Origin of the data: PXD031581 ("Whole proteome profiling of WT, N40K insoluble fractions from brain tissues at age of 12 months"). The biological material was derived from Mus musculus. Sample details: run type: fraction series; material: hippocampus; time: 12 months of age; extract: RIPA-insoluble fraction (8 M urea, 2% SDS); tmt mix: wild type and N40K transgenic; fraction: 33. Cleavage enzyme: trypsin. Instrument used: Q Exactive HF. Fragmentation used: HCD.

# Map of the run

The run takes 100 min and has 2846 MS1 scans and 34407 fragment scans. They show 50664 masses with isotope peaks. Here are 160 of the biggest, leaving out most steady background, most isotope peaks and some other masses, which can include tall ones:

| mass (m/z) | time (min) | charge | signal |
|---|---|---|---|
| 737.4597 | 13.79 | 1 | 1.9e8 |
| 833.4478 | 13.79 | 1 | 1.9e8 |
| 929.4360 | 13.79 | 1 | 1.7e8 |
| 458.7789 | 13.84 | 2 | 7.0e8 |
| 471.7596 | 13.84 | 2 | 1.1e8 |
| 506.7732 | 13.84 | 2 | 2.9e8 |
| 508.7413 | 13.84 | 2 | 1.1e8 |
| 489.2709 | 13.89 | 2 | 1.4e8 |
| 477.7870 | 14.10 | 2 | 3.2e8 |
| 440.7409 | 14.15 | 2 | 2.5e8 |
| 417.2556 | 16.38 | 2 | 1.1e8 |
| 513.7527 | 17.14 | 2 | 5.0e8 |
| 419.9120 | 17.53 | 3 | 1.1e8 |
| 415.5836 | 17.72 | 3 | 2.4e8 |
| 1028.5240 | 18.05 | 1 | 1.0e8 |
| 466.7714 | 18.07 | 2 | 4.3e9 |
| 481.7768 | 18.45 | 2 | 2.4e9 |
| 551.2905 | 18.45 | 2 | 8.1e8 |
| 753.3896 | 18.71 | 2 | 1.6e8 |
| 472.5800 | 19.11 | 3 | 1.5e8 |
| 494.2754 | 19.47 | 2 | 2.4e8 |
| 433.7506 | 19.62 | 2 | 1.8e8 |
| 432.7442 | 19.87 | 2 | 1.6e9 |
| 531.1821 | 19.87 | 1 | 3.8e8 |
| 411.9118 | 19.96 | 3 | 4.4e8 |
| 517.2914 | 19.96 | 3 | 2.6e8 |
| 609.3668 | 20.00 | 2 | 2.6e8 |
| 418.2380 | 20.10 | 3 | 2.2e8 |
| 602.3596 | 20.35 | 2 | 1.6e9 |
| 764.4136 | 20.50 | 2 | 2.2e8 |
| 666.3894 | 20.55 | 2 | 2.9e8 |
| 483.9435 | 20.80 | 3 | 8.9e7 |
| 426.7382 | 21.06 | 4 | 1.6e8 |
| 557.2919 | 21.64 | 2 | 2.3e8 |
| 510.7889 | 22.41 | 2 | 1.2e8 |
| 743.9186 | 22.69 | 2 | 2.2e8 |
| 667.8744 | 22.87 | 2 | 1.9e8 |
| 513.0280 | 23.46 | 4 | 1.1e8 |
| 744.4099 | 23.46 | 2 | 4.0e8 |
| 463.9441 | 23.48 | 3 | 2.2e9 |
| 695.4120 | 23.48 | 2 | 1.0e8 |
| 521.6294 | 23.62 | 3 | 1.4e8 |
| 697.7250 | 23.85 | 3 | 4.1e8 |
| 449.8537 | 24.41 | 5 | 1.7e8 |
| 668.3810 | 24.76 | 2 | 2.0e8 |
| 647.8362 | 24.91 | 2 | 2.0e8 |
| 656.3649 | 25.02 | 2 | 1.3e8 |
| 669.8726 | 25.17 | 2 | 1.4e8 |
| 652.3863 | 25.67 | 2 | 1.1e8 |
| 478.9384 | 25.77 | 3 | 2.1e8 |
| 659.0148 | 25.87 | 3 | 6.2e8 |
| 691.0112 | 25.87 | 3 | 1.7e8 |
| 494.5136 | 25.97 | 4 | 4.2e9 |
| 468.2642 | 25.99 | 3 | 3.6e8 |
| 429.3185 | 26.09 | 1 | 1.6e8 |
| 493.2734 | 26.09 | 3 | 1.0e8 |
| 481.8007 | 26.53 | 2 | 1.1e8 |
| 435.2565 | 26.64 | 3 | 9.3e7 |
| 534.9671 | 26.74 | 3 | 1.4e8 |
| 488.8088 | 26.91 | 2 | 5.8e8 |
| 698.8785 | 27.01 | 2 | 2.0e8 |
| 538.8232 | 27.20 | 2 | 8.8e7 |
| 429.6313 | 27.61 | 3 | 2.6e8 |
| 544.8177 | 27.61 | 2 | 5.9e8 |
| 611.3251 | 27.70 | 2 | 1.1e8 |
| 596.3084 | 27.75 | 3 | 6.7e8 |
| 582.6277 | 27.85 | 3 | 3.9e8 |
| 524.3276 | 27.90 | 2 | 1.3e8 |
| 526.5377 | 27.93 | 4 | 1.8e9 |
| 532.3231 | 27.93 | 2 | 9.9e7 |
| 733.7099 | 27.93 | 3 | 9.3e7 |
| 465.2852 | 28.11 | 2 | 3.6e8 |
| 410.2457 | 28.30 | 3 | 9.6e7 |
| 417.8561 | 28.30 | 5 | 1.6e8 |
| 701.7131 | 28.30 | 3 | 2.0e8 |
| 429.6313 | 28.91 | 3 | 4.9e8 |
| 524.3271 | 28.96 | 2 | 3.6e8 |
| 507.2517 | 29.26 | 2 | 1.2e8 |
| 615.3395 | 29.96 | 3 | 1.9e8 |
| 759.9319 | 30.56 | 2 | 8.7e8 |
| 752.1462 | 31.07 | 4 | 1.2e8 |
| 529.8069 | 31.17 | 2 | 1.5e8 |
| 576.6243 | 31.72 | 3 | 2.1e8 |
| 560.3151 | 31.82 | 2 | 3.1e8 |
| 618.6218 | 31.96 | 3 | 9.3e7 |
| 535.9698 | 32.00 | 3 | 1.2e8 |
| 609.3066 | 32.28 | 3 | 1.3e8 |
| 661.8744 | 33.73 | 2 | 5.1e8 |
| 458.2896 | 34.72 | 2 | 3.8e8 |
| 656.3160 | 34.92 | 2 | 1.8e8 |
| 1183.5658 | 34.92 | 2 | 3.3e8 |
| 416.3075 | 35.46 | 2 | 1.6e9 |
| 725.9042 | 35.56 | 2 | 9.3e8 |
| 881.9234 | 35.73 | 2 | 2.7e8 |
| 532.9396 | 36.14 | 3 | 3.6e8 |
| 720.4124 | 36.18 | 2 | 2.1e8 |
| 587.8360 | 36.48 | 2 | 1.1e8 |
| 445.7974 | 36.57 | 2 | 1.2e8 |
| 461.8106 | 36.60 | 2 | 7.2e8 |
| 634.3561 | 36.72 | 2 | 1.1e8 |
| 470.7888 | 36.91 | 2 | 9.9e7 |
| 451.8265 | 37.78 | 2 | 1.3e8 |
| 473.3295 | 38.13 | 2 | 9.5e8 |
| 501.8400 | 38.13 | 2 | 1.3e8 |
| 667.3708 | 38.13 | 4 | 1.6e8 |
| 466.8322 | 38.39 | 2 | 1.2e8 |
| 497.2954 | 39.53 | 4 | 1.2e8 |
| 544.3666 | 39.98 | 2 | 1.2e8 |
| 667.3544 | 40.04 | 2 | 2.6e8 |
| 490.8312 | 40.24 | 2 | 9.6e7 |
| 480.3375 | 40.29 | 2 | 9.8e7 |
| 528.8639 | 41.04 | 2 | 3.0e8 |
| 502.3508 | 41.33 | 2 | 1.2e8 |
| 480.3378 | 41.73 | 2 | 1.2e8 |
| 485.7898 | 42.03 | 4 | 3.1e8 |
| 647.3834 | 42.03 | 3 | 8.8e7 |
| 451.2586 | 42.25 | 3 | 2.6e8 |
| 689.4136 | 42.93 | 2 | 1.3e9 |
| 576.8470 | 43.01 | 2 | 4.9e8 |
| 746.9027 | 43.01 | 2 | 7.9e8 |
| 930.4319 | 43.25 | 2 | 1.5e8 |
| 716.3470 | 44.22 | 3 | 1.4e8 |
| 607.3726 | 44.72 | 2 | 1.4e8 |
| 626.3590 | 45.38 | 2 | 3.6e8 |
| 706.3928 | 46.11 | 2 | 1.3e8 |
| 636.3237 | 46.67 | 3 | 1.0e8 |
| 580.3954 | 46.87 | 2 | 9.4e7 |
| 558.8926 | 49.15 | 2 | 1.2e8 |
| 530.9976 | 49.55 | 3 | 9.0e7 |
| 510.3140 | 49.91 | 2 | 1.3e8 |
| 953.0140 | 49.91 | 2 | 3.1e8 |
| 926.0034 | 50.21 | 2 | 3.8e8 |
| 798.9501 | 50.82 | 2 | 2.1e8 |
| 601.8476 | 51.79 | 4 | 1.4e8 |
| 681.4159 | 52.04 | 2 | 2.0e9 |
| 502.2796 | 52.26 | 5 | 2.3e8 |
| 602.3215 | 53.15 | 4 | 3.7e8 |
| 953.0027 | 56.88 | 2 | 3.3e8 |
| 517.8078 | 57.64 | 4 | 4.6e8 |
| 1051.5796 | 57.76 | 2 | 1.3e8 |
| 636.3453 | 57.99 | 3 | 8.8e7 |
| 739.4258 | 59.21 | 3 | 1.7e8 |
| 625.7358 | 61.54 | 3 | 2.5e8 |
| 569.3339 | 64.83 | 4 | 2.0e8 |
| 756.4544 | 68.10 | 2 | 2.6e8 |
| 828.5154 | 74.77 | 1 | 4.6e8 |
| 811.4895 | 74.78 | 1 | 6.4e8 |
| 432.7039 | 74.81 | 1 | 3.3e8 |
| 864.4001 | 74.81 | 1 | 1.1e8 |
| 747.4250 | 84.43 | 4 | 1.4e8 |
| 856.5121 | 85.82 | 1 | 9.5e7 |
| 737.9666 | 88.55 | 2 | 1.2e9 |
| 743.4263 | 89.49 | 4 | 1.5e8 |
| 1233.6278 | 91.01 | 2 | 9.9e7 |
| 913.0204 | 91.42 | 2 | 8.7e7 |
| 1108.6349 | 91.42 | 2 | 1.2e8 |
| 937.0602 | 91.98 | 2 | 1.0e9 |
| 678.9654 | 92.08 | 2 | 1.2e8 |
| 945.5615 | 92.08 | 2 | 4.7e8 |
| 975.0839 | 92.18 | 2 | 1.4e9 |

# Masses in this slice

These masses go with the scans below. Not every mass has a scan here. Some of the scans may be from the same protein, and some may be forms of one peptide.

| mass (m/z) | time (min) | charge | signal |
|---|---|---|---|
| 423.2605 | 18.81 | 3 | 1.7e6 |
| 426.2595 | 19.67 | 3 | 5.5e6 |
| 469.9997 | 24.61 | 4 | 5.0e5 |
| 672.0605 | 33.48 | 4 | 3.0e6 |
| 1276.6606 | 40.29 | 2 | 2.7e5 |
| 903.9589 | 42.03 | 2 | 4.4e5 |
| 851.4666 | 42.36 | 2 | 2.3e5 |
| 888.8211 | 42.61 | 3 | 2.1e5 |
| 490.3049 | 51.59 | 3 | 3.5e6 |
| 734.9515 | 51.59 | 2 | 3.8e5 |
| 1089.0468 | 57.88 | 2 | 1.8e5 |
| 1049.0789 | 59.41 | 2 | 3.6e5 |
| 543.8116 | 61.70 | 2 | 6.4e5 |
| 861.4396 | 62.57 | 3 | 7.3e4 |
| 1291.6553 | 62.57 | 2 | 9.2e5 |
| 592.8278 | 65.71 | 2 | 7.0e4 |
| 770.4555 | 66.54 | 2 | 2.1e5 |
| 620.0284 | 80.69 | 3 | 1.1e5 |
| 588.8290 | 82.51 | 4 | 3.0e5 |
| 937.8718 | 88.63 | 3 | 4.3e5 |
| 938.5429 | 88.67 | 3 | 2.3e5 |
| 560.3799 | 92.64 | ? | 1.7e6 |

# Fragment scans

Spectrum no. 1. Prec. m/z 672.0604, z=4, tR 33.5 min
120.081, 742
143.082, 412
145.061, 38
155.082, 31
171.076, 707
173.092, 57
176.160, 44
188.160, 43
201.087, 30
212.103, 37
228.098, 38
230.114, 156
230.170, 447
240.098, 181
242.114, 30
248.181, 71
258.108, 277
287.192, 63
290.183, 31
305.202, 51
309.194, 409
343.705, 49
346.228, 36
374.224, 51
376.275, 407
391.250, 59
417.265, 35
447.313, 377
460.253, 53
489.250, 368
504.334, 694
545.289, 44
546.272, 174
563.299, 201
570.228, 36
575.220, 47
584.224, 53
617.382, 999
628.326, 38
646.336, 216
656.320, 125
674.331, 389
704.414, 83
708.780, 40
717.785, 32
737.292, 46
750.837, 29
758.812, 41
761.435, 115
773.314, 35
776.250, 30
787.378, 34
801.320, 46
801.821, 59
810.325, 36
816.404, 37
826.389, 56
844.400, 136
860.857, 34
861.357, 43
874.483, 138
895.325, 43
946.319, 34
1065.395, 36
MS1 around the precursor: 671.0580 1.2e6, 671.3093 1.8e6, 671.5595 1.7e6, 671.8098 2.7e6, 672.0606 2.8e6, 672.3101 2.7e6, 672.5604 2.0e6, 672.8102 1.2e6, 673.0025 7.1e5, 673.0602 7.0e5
Interpretation: (tmt)-VEDQSAWPSM(ox)DDDEEEAGAK(tmt) as its M+2 isotope 20% or (tmt)-VEDQSAW(ox)PSMDDDEEEAGAK(tmt) as its M+2 isotope 10% or (tmt)-VEDQSAWP(ox)SMDDDEEEAGAK(tmt) as its M+2 isotope 5%
Fragment annotation for the first candidate: 376.275 -> y(1) | 447.313 -> y(2) | 504.334 -> y(3) | 704.414 -> y(5) | 343.705 -> y(5)-H2O^2 | 230.170 -> whole tag

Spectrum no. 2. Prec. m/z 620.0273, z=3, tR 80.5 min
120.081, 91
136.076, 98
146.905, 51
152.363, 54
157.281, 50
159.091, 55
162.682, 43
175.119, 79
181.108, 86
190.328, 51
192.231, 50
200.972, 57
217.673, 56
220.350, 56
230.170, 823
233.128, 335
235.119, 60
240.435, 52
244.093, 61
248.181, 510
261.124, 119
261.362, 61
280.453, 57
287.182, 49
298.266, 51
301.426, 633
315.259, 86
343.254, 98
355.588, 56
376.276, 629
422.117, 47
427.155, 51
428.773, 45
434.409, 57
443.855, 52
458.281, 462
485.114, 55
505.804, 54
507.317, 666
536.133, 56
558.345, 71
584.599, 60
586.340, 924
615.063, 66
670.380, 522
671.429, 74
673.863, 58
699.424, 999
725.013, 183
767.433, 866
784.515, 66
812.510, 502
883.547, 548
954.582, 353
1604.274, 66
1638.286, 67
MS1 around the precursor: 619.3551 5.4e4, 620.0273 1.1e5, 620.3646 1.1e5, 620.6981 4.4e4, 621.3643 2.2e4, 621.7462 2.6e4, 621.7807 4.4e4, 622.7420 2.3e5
Interpretation: (tmt)-IDQILAAHPYMK(tmt) 99%
Fragment annotation: 376.276 -> y(1) | 507.317 -> y(2) | 670.380 -> y(3) | 767.433 -> y(4) | 343.254 -> b(1) | 458.281 -> b(2) | 586.340 -> b(3) | 699.424 -> b(4) | 812.510 -> b(5) | 883.547 -> b(6) | 954.582 -> b(7) | 315.259 -> a(1) | 558.345 -> a(3) | 671.429 -> a(4) | 784.515 -> a(5) | 233.128 -> int. PY-CO | 235.119 -> int. HP | 244.093 -> int. DQ | 261.124 -> int. PY | 136.076 -> imm(Y) | 230.170 -> whole tag

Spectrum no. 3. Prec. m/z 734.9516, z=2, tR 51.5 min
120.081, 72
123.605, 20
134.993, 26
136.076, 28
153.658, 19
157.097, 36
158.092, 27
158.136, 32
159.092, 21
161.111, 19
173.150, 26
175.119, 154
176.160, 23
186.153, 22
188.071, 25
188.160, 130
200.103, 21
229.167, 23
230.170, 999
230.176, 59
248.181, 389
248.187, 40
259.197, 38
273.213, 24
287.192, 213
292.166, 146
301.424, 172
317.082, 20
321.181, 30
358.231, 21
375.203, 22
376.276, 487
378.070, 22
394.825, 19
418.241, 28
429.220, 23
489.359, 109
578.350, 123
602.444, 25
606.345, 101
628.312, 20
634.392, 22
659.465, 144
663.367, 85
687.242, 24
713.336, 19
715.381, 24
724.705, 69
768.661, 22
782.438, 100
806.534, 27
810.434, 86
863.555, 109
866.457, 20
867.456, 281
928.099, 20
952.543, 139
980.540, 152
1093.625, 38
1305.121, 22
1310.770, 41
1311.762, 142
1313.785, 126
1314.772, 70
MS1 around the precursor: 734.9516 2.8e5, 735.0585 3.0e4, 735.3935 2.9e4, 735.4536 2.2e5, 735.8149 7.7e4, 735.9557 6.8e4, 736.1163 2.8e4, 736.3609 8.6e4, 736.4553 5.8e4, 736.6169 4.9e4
Interpretation: (tmt)-YVNNFILK(tmt) 80%
Fragment annotation: 376.276 -> y(1) | 489.359 -> y(2) | 602.444 -> y(3) | 863.555 -> y(5) | 606.345 -> b(3) | 867.456 -> b(5) | 980.540 -> b(6) | 1093.625 -> b(7) | 578.350 -> a(3) | 952.543 -> a(6) | 375.203 -> int. NFI | 120.081 -> imm(F) | 136.076 -> imm(Y) | 230.170 -> whole tag

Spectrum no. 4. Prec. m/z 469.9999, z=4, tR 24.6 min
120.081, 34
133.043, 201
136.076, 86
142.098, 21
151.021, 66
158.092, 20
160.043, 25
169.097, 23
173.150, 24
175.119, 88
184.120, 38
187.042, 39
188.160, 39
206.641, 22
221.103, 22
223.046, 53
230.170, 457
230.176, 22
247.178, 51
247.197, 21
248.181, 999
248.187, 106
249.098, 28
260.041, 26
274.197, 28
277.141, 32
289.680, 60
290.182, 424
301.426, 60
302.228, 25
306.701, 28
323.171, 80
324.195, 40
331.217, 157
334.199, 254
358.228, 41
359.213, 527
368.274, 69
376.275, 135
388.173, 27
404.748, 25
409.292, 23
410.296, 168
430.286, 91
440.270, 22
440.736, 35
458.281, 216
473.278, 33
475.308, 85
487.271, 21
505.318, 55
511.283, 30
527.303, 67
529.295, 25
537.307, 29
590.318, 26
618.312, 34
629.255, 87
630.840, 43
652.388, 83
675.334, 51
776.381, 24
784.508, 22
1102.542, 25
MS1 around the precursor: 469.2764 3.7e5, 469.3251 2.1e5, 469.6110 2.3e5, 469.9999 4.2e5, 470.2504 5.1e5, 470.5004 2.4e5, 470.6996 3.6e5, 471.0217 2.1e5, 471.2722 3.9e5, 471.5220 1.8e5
Interpretation: (tmt)-EVC(cam)GEQHRFEK(tmt) 99%
Fragment annotation: 376.275 -> y(1) | 505.318 -> y(2) | 652.388 -> y(3) | 404.748 -> y(4)^2 | 473.278 -> y(5)^2 | 537.307 -> y(6)^2 | 359.213 -> b(1) | 458.281 -> b(2) | 618.312 -> b(3) | 675.334 -> b(4) | 440.270 -> b(2)-H2O | 331.217 -> a(1) | 430.286 -> a(2) | 590.318 -> a(3) | 120.081 -> imm(F) | 133.043 -> imm(C(cam)) | 230.170 -> whole tag

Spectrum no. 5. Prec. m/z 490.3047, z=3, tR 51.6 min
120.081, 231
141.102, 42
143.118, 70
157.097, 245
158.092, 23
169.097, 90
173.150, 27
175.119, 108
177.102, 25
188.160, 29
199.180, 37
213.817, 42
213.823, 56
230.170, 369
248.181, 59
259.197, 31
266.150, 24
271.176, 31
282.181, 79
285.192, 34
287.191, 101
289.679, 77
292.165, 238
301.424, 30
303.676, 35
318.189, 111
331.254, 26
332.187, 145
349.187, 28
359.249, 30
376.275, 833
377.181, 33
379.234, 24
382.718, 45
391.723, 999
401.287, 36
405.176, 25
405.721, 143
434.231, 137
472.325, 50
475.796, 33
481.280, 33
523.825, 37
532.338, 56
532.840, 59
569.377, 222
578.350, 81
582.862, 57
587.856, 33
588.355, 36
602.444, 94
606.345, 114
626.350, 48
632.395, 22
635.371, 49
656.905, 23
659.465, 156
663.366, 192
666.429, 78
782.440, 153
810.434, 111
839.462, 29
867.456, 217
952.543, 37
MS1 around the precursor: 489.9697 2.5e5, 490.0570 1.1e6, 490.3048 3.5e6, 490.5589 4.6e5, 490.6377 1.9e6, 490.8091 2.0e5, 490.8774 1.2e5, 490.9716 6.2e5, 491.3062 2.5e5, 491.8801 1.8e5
Interpretation: (tmt)-YVNNFILK(tmt) 80%
Fragment annotation: 376.275 -> y(1) | 602.444 -> y(3) | 606.345 -> b(3) | 867.456 -> b(5) | 359.249 -> y(1)-NH3 | 472.325 -> y(2)-NH3 | 578.350 -> a(3) | 839.462 -> a(5) | 120.081 -> imm(F) | 230.170 -> whole tag

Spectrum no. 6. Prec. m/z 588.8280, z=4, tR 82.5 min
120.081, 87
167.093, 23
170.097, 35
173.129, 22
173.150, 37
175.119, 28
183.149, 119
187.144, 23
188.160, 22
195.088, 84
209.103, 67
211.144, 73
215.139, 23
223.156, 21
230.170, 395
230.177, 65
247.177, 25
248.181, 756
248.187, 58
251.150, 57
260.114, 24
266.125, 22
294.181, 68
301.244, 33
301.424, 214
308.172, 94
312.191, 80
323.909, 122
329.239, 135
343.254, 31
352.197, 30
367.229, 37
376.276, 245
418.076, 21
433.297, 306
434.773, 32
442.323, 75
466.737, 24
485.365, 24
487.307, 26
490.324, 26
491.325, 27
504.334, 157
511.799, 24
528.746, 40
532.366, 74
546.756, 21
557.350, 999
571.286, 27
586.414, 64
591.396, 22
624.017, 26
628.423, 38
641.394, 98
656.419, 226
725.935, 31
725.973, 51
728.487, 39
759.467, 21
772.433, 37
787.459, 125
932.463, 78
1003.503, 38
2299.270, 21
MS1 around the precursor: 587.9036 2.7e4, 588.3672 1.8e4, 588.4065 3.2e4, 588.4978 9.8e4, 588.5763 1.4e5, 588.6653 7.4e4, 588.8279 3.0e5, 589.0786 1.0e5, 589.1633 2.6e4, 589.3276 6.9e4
Interpretation: (tmt)-VLDVMPLTLHAC(cam)MHQK(tmt) as its M+1 isotope 99%
Fragment annotation: 376.276 -> y(1) | 504.334 -> y(2) | 641.394 -> y(3) | 772.433 -> y(4) | 932.463 -> y(5) | 466.737 -> y(5)^2 | 1003.503 -> y(6) | 329.239 -> b(1) | 442.323 -> b(2) | 557.350 -> b(3) | 656.419 -> b(4) | 787.459 -> b(5) | 487.307 -> y(2)-NH3 | 301.244 -> a(1) | 628.423 -> a(4) | 759.467 -> a(5) | 294.181 -> int. PLT-H2O | 312.191 -> int. PLT | 352.197 -> int. TLH | 230.170 -> whole tag

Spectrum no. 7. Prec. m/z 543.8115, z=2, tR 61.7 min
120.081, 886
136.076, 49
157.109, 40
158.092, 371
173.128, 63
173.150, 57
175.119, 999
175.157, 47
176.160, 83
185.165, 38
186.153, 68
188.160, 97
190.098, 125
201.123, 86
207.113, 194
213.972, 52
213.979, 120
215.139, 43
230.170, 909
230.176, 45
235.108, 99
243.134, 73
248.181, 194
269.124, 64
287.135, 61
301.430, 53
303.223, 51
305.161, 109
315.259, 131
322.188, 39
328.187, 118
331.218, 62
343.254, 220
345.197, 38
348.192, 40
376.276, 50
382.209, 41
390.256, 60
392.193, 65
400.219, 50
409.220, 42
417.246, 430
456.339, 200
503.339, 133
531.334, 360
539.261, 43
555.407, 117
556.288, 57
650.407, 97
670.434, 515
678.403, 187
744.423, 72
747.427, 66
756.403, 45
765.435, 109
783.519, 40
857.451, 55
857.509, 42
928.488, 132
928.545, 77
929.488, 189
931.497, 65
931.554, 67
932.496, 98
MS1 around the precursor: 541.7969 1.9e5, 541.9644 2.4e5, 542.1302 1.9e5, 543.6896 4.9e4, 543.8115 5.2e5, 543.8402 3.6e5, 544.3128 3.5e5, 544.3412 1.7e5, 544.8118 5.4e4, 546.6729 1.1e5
Interpretation: (tmt)-TSIFSFR 45% or (tmt)-TSLFSFR 45%
Fragment annotation for the first candidate: 175.119 -> y(1) | 322.188 -> y(2) | 409.220 -> y(3) | 556.288 -> y(4) | 756.403 -> y(6) | 331.218 -> b(1) | 531.334 -> b(3) | 678.403 -> b(4) | 765.435 -> b(5) | 157.109 -> y(1)-H2O | 158.092 -> y(1)-NH3 | 305.161 -> y(2)-NH3 | 392.193 -> y(3)-NH3 | 539.261 -> y(4)-NH3 | 747.427 -> b(5)-H2O | 303.223 -> a(1) | 390.256 -> a(2) | 503.339 -> a(3) | 650.407 -> a(4) | 348.192 -> int. SIF | 120.081 -> imm(F) | 230.170 -> whole tag

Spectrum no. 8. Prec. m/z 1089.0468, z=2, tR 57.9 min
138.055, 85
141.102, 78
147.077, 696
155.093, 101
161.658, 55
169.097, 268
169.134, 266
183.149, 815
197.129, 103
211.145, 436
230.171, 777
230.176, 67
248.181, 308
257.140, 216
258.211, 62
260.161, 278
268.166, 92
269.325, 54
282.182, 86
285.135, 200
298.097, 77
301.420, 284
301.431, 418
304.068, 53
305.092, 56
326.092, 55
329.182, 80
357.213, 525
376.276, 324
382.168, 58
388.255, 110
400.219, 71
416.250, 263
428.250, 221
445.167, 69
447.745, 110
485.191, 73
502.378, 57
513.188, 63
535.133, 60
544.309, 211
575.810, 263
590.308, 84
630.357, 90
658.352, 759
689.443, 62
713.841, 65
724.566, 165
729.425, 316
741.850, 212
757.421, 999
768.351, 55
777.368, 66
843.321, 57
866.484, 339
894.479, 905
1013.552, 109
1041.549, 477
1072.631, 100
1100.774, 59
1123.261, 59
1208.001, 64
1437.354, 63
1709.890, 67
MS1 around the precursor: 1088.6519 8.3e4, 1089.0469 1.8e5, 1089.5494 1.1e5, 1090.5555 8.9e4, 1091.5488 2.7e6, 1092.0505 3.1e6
Interpretation: (tmt)-WQNVHFHC(cam)SGAPVAPLQ 99%
Fragment annotation: 147.077 -> y(1) | 260.161 -> y(2) | 357.213 -> y(3) | 428.250 -> y(4) | 416.250 -> b(1) | 544.309 -> b(2) | 658.352 -> b(3) | 757.421 -> b(4) | 894.479 -> b(5) | 1041.549 -> b(6) | 741.850 -> b(10)^2 | 777.368 -> b(11)^2 | 388.255 -> a(1) | 630.357 -> a(3) | 729.425 -> a(4) | 866.484 -> a(5) | 1013.552 -> a(6) | 141.102 -> int. AP-CO | 169.097 -> int. AP | 169.134 -> int. PV-CO | 183.149 -> int. PL-CO | 197.129 -> int. PV | 211.145 -> int. PL | 257.140 -> int. HF-CO | 268.166 -> int. APV | 282.182 -> int. APL | 285.135 -> int. HF | 298.097 -> int. HC(cam) | 305.092 -> int. C(cam)SG | 445.167 -> int. FHC(cam) | 230.171 -> whole tag

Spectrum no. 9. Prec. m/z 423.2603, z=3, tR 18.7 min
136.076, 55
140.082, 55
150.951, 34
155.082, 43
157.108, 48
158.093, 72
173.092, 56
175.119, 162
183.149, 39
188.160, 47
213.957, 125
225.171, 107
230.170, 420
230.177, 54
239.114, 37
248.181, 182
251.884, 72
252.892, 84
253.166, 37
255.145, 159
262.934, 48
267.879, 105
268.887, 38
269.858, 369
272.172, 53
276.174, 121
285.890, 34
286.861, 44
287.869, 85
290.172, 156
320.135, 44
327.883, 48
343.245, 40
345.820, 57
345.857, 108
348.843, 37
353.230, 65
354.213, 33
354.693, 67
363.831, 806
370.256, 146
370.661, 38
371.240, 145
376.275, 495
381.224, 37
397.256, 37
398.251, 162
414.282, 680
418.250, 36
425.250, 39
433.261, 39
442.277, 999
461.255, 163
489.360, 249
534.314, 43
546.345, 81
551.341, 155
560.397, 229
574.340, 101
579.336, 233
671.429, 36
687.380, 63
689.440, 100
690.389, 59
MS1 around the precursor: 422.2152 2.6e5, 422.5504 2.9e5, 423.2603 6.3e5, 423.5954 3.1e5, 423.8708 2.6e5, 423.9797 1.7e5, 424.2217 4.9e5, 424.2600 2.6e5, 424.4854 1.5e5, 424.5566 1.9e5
Interpretation: RITAHEALK(tmt) 99%
Fragment annotation: 376.275 -> y(1) | 489.360 -> y(2) | 560.397 -> y(3) | 689.440 -> y(4) | 371.240 -> b(3) | 442.277 -> b(4) | 579.336 -> b(5) | 290.172 -> b(5)^2 | 354.693 -> b(6)^2 | 671.429 -> y(4)-H2O | 253.166 -> b(2)-NH3 | 353.230 -> b(3)-H2O | 354.213 -> b(3)-NH3 | 425.250 -> b(4)-NH3 | 343.245 -> a(3) | 414.282 -> a(4) | 551.341 -> a(5) | 230.170 -> whole tag

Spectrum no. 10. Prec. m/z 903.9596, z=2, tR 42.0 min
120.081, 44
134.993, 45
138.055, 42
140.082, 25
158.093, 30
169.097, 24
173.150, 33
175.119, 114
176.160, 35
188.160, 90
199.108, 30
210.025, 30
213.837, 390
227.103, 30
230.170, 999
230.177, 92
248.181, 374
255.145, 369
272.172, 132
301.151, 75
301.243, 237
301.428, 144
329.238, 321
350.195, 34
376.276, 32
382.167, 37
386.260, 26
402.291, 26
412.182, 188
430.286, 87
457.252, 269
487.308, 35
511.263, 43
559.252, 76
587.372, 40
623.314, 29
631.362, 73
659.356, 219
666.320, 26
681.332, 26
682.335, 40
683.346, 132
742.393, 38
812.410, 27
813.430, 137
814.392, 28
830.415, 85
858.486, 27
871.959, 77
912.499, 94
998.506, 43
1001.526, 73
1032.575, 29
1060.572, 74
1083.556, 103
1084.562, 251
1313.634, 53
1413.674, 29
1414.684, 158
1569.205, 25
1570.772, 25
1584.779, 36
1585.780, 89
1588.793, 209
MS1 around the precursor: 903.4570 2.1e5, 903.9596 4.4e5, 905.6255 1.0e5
Interpretation: unassigned

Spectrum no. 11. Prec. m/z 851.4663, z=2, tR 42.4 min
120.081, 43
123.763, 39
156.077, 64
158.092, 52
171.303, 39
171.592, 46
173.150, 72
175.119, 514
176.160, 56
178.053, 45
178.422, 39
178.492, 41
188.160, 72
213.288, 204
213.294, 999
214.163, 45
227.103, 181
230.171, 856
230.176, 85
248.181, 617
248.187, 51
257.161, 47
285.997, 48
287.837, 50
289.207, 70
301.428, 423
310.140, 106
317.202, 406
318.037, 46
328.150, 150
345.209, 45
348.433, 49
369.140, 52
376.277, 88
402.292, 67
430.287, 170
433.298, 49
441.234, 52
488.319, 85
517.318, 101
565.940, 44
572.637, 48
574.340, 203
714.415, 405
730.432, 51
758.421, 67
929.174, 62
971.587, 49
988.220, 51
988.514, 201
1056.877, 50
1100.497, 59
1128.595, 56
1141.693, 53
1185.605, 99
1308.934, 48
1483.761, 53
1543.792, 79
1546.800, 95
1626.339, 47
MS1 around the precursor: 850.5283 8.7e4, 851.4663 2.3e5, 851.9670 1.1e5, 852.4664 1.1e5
Interpretation: (tmt)-SLSGPSTEPETIVR 99%
Fragment annotation: 175.119 -> y(1) | 488.319 -> y(4) | 714.415 -> y(6) | 1128.595 -> y(10) | 1185.605 -> y(11) | 317.202 -> b(1) | 430.287 -> b(2) | 517.318 -> b(3) | 574.340 -> b(4) | 758.421 -> b(6) | 988.514 -> b(8) | 158.092 -> y(1)-NH3 | 257.161 -> y(2)-NH3 | 289.207 -> a(1) | 402.292 -> a(2) | 730.432 -> a(6) | 310.140 -> int. TEP-H2O | 328.150 -> int. TEP | 441.234 -> int. PETI | 230.171 -> whole tag

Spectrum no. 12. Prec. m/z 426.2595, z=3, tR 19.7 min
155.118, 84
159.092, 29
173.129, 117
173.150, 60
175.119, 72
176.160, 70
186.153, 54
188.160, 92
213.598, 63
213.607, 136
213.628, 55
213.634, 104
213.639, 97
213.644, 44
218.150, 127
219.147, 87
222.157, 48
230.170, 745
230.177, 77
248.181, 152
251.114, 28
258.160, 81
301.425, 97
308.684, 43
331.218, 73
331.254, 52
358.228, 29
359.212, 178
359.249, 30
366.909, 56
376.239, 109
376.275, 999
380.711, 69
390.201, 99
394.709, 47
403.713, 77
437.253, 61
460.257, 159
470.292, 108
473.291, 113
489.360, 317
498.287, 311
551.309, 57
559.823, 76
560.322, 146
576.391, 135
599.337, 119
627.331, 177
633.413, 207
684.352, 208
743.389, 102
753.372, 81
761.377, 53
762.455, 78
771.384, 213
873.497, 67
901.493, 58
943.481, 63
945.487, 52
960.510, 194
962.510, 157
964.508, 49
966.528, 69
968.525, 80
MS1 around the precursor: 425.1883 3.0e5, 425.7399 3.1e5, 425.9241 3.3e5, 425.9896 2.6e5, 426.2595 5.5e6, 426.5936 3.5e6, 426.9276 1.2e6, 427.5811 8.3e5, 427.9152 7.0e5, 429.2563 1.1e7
Interpretation: (tmt)-EREGSLK(tmt) 95%
Fragment annotation: 376.275 -> y(1) | 489.360 -> y(2) | 576.391 -> y(3) | 633.413 -> y(4) | 762.455 -> y(5) | 359.212 -> b(1) | 258.160 -> b(2)^2 | 394.709 -> b(5)^2 | 901.493 -> b(6) | 359.249 -> y(1)-NH3 | 498.287 -> b(2)-NH3 | 627.331 -> b(3)-NH3 | 684.352 -> b(4)-NH3 | 771.384 -> b(5)-NH3 | 331.218 -> a(1) | 873.497 -> a(6) | 230.170 -> whole tag

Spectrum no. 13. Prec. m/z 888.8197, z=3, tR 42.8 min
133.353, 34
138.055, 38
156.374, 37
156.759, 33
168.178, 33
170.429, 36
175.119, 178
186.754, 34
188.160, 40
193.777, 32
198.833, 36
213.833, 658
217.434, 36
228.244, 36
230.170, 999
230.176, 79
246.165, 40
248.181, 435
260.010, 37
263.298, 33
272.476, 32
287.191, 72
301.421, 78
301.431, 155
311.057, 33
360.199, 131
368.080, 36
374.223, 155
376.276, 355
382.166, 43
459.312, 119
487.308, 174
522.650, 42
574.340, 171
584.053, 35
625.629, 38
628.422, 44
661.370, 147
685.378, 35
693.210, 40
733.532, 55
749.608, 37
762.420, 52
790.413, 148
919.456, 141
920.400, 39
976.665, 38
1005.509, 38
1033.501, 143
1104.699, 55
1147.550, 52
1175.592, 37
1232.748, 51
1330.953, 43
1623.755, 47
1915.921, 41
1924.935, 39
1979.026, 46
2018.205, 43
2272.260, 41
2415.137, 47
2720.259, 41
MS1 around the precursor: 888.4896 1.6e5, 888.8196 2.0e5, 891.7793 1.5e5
Interpretation: (tmt)-GSLSSEENNQGVQEELK(tmt)K(tmt) as its M+1 isotope 90% or (tmt)-GSLSSEENNQ(deam)GVQEELK(tmt)K(tmt) 10%
Fragment annotation for the first candidate: 376.276 -> y(1) | 733.532 -> y(2) | 1104.699 -> y(5) | 287.191 -> b(1) | 374.223 -> b(2) | 487.308 -> b(3) | 574.340 -> b(4) | 661.370 -> b(5) | 790.413 -> b(6) | 919.456 -> b(7) | 1033.501 -> b(8) | 1147.550 -> b(9) | 459.312 -> a(3) | 762.420 -> a(6) | 1005.509 -> a(8) | 230.170 -> whole tag

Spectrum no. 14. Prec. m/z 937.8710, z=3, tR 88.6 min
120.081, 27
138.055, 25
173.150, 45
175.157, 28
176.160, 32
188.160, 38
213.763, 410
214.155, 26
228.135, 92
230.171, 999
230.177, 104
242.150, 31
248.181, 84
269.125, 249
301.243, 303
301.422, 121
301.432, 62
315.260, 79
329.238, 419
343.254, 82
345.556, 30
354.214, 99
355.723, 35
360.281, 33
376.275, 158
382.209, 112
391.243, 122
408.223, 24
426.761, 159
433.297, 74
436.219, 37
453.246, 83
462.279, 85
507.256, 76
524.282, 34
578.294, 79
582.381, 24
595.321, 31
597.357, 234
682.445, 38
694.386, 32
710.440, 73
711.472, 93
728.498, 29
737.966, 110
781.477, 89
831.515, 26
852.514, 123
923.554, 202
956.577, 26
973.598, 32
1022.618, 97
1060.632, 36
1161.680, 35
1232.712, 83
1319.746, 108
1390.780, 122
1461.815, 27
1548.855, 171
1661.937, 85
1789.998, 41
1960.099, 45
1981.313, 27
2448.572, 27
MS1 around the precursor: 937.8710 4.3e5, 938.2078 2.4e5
Interpretation: (tmt)-VPGNLAAAVQLSAASATSSASPVRK(tmt) 90%
Fragment annotation: 376.275 -> y(1) | 728.498 -> y(4) | 973.598 -> y(7) | 1060.632 -> y(8) | 1161.680 -> y(9) | 1232.712 -> y(10) | 1319.746 -> y(11) | 1390.780 -> y(12) | 1461.815 -> y(13) | 1548.855 -> y(14) | 1661.937 -> y(15) | 1789.998 -> y(16) | 1960.099 -> y(18) | 329.238 -> b(1) | 597.357 -> b(4) | 710.440 -> b(5) | 781.477 -> b(6) | 852.514 -> b(7) | 923.554 -> b(8) | 1022.618 -> b(9) | 711.472 -> y(4)-NH3 | 956.577 -> y(7)-NH3 | 301.243 -> a(1) | 682.445 -> a(5) | 214.155 -> int. QL-CO | 228.135 -> int. NL | 242.150 -> int. QL | 269.125 -> int. PGN | 382.209 -> int. PGNL | 453.246 -> int. PGNLA | 524.282 -> int. PGNLAA | 230.171 -> whole tag

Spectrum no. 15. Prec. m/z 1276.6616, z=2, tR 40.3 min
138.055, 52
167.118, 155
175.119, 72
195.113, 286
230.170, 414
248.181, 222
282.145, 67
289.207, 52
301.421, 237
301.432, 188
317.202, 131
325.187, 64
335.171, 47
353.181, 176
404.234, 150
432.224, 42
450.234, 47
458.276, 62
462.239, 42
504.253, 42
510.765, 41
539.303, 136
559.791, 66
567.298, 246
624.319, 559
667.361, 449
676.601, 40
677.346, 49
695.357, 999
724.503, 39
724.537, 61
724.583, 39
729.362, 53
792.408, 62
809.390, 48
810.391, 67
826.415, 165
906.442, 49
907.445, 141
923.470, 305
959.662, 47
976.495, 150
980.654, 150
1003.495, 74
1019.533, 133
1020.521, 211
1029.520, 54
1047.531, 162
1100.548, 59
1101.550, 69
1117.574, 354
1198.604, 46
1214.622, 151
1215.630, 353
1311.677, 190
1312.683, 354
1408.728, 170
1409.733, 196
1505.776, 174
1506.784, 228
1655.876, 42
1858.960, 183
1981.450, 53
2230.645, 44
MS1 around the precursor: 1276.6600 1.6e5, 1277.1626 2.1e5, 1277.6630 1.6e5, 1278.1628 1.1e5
Interpretation: (tmt)-SSYGAPPSAPPPPPPPPPQGGSQR 99%
Fragment annotation: 175.119 -> y(1) | 504.253 -> y(5) | 729.362 -> y(7) | 826.415 -> y(8) | 923.470 -> y(9) | 1020.521 -> y(10) | 1117.574 -> y(11) | 1214.622 -> y(12) | 1311.677 -> y(13) | 1408.728 -> y(14) | 1505.776 -> y(15) | 317.202 -> b(1) | 404.234 -> b(2) | 567.298 -> b(3) | 624.319 -> b(4) | 695.357 -> b(5) | 792.408 -> b(6) | 976.495 -> b(8) | 1047.531 -> b(9) | 809.390 -> y(8)-NH3 | 906.442 -> y(9)-NH3 | 1003.495 -> y(10)-NH3 | 1100.548 -> y(11)-NH3 | 677.346 -> b(5)-H2O | 1029.520 -> b(9)-H2O | 289.207 -> a(1) | 539.303 -> a(3) | 667.361 -> a(5) | 1019.533 -> a(9) | 167.118 -> int. PP-CO | 195.113 -> int. PP | 282.145 -> int. PPS | 353.181 -> int. APPS | 450.234 -> int. PPSAP | 230.170 -> whole tag | 1101.550 -> y(11)-NH3+i | 1409.733 -> y(14)+i | 1506.784 -> y(15)+i

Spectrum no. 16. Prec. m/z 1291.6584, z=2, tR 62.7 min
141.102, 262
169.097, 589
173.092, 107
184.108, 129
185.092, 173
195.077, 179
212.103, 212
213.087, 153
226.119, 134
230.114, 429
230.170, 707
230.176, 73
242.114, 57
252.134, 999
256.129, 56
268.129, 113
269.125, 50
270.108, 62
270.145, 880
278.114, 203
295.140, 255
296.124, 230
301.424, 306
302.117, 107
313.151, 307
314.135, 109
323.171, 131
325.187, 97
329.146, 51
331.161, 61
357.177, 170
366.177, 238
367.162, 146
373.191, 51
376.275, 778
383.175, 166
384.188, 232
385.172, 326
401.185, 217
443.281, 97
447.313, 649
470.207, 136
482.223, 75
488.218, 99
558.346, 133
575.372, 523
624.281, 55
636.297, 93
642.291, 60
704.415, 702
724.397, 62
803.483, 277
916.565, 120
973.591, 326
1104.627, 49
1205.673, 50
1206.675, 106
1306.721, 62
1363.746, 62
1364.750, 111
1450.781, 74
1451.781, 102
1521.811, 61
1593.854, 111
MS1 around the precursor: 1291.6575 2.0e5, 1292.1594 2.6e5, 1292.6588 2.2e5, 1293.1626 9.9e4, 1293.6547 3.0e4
Interpretation: QTTAPATMSTAASGTTMGLVEQAK(tmt) 99%
Fragment annotation: 376.275 -> y(1) | 447.313 -> y(2) | 575.372 -> y(3) | 704.415 -> y(4) | 803.483 -> y(5) | 916.565 -> y(6) | 973.591 -> y(7) | 1104.627 -> y(8) | 1205.673 -> y(9) | 1306.721 -> y(10) | 1363.746 -> y(11) | 1450.781 -> y(12) | 1521.811 -> y(13) | 230.114 -> b(2) | 331.161 -> b(3) | 558.346 -> y(3)-NH3 | 212.103 -> b(2)-H2O | 213.087 -> b(2)-NH3 | 313.151 -> b(3)-H2O | 314.135 -> b(3)-NH3 | 384.188 -> b(4)-H2O | 385.172 -> b(4)-NH3 | 482.223 -> b(5)-NH3 | 141.102 -> int. AP-CO | 169.097 -> int. AP | 173.092 -> int. TA | 252.134 -> int. TAP-H2O | 270.145 -> int. TAP | 329.146 -> int. EQA | 357.177 -> int. VEQ | 401.185 -> int. PATM | 488.218 -> int. PATMS | 230.170 -> whole tag | 1451.781 -> y(12)+i

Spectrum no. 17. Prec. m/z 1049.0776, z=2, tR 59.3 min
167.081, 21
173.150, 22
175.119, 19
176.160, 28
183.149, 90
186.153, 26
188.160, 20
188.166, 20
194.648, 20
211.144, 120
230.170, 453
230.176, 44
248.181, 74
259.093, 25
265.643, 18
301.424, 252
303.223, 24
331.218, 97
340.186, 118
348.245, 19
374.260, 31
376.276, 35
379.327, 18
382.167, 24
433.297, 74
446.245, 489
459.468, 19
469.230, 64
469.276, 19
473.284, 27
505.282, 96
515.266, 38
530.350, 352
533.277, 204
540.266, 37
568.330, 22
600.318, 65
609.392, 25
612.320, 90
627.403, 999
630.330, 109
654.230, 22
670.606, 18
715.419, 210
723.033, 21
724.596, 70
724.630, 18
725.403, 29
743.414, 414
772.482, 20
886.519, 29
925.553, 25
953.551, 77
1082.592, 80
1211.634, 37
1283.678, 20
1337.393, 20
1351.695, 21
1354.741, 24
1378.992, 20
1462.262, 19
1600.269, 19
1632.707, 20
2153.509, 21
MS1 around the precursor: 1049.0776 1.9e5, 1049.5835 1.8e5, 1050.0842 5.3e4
Interpretation: (tmt)-TDSPLPLEEASTPPGK(tmt) 99%
Fragment annotation: 376.276 -> y(1) | 433.297 -> y(2) | 530.350 -> y(3) | 627.403 -> y(4) | 886.519 -> y(7) | 1354.741 -> y(11) | 331.218 -> b(1) | 446.245 -> b(2) | 533.277 -> b(3) | 630.330 -> b(4) | 743.414 -> b(5) | 953.551 -> b(7) | 1082.592 -> b(8) | 1211.634 -> b(9) | 609.392 -> y(4)-H2O | 515.266 -> b(3)-H2O | 612.320 -> b(4)-H2O | 725.403 -> b(5)-H2O | 1351.695 -> b(11)-H2O | 303.223 -> a(1) | 505.282 -> a(3) | 715.419 -> a(5) | 925.553 -> a(7) | 183.149 -> int. PL-CO | 211.144 -> int. PL | 259.093 -> int. EE | 340.186 -> int. PLE | 469.230 -> int. PLEE | 540.266 -> int. PLEEA | 230.170 -> whole tag

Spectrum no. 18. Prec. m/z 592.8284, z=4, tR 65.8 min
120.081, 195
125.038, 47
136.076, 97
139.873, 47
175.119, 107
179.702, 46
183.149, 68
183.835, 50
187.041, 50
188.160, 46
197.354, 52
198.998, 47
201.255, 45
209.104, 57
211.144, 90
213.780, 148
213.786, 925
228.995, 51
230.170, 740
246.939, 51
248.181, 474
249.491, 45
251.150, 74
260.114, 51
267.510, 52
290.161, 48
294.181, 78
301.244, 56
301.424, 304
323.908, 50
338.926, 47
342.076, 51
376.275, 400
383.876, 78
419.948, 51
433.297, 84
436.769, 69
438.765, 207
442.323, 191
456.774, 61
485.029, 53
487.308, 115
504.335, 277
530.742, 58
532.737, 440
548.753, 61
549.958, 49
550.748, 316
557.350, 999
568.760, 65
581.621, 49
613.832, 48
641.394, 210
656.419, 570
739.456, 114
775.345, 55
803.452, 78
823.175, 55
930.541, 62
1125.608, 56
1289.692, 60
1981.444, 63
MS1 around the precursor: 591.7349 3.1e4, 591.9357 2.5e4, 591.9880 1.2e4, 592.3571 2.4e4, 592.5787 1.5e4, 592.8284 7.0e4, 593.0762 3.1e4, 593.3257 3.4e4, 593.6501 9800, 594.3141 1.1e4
Interpretation: (tmt)-VLDVM(ox)PLTLHAC(cam)MHQK(tmt) as its M+1 isotope 75% or (tmt)-VLDVMPLTLHAC(cam)M(ox)HQK(tmt) as its M+1 isotope 10%
Fragment annotation for the first candidate: 376.275 -> y(1) | 504.335 -> y(2) | 641.394 -> y(3) | 442.323 -> b(2) | 557.350 -> b(3) | 656.419 -> b(4) | 803.452 -> b(5) | 487.308 -> y(2)-NH3 | 739.456 -> b(5)-CH4SO | 301.244 -> a(1) | 230.170 -> whole tag

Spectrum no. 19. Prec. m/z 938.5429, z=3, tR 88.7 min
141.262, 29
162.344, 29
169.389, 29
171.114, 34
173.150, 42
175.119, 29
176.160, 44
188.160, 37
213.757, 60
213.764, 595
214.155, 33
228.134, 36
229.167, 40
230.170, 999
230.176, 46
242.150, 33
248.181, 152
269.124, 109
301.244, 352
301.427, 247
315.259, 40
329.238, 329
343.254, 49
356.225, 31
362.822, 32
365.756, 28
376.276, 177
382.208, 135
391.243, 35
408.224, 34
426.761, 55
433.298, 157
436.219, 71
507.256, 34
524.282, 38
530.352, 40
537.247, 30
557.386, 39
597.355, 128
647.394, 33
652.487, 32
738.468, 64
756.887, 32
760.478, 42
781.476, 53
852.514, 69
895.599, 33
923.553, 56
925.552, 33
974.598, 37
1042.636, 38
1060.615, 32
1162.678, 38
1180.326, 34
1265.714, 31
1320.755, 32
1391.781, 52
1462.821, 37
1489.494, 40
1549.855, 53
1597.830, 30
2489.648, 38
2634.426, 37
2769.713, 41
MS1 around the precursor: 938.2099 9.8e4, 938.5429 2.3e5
Interpretation: (tmt)-VPGNLAAAVQLSAASATSSASPVRK(tmt) as its M+2 isotope 85%
Fragment annotation: 376.276 -> y(1) | 329.238 -> b(1) | 597.355 -> b(4) | 781.476 -> b(6) | 852.514 -> b(7) | 923.553 -> b(8) | 301.244 -> a(1) | 242.150 -> int. AAV | 269.124 -> int. PGN | 382.208 -> int. PGNL | 524.282 -> int. PGNLAA | 230.170 -> whole tag

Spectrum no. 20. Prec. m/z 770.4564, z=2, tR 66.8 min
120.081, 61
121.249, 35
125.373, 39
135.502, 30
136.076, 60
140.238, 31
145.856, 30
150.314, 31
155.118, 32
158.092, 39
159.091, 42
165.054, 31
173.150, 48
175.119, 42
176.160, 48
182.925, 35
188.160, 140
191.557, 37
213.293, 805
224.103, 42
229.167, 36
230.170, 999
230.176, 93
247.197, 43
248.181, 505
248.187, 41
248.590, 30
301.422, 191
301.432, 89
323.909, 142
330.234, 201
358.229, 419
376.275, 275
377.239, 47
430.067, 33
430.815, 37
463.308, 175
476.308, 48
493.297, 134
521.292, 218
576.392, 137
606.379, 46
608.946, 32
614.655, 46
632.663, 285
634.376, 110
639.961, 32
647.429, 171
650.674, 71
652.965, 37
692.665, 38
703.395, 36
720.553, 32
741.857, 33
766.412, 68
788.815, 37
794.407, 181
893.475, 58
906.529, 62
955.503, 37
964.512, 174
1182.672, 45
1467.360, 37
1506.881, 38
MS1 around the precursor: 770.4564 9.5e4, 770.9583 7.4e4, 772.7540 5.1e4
Interpretation: (tmt)-QYLC(cam)VALSK(tmt) 99%
Fragment annotation: 376.275 -> y(1) | 463.308 -> y(2) | 576.392 -> y(3) | 647.429 -> y(4) | 906.529 -> y(6) | 1182.672 -> y(8) | 358.229 -> b(1) | 521.292 -> b(2) | 634.376 -> b(3) | 794.407 -> b(4) | 893.475 -> b(5) | 964.512 -> b(6) | 330.234 -> a(1) | 493.297 -> a(2) | 606.379 -> a(3) | 766.412 -> a(4) | 136.076 -> imm(Y) | 230.170 -> whole tag

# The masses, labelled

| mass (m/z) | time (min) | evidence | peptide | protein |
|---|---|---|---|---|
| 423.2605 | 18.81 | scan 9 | RITAHEALK(tmt) | Camk2b |
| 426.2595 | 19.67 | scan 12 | (tmt)-EREGSLK(tmt) | Arfgef2 |
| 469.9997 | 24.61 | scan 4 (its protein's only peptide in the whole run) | (tmt)-EVC(cam)GEQHRFEK(tmt) | Fmnl1 (rests on one peptide) |
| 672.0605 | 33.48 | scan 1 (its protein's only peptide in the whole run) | (tmt)-VEDQSAWPSM(ox)DDDEEEAGAK(tmt) as its M+2 isotope (only a guess) | Tmem115, if the peptide is right (rests on one peptide) |
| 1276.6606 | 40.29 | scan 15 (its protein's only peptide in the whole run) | (tmt)-SSYGAPPSAPPPPPPPPPQGGSQR | Tmem121b (rests on one peptide) |
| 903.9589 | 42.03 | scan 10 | not assigned | - |
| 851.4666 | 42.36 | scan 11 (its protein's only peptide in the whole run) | (tmt)-SLSGPSTEPETIVR | Dnmbp (rests on one peptide) |
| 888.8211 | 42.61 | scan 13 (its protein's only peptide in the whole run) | (tmt)-GSLSSEENNQGVQEELK(tmt)K(tmt) as its M+1 isotope | Myrip (rests on one peptide) |
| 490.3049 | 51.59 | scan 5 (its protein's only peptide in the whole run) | (tmt)-YVNNFILK(tmt) (uncertain) | Klhl9, if the peptide is right (rests on one peptide) |
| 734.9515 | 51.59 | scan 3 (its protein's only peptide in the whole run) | (tmt)-YVNNFILK(tmt) (uncertain) | Klhl9, if the peptide is right (rests on one peptide) |
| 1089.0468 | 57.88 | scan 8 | (tmt)-WQNVHFHC(cam)SGAPVAPLQ | Camk2b |
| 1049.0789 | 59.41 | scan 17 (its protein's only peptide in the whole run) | (tmt)-TDSPLPLEEASTPPGK(tmt) | Tmem115 (rests on one peptide) |
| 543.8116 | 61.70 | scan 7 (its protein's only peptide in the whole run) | (tmt)-TSIFSFR (I or L uncertain) | Scn1a (or a close relative) (rests on one peptide) |
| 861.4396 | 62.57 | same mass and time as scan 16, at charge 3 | QTTAPATMSTAASGTTMGLVEQAK(tmt) | Camk2b |
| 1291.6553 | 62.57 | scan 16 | QTTAPATMSTAASGTTMGLVEQAK(tmt) | Camk2b |
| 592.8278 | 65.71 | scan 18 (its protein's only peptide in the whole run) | (tmt)-VLDVM(ox)PLTLHAC(cam)MHQK(tmt) as its M+1 isotope (site uncertain) | Ddx24 (rests on one peptide) |
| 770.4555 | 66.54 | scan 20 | (tmt)-QYLC(cam)VALSK(tmt) | Arfgef2 (or a close relative) |
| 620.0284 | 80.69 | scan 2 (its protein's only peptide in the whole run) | (tmt)-IDQILAAHPYMK(tmt) | N4bp1 (rests on one peptide) |
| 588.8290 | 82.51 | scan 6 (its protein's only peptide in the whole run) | (tmt)-VLDVMPLTLHAC(cam)MHQK(tmt) as its M+1 isotope | Ddx24 (rests on one peptide) |
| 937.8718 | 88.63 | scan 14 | (tmt)-VPGNLAAAVQLSAASATSSASPVRK(tmt) | Sacs |
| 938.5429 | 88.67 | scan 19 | (tmt)-VPGNLAAAVQLSAASATSSASPVRK(tmt) as its M+2 isotope | Sacs |
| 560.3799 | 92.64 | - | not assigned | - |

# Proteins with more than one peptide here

- Scans 8, 9 and 16: 3 peptides of Calcium/calmodulin-dependent protein kinase type II subunit beta (Camk2b, P28652). These scans cover residues 260-268, 319-342 and 526-542 of its 542 residues.
- Scans 12 and 20: 2 peptides of Brefeldin A-inhibited guanine nucleotide-exchange protein 2 (Arfgef2, A2A5R2). These scans cover residues 441-449 and 1027-1033 of its 1792 residues. 1 of the peptides could also come from a close relative.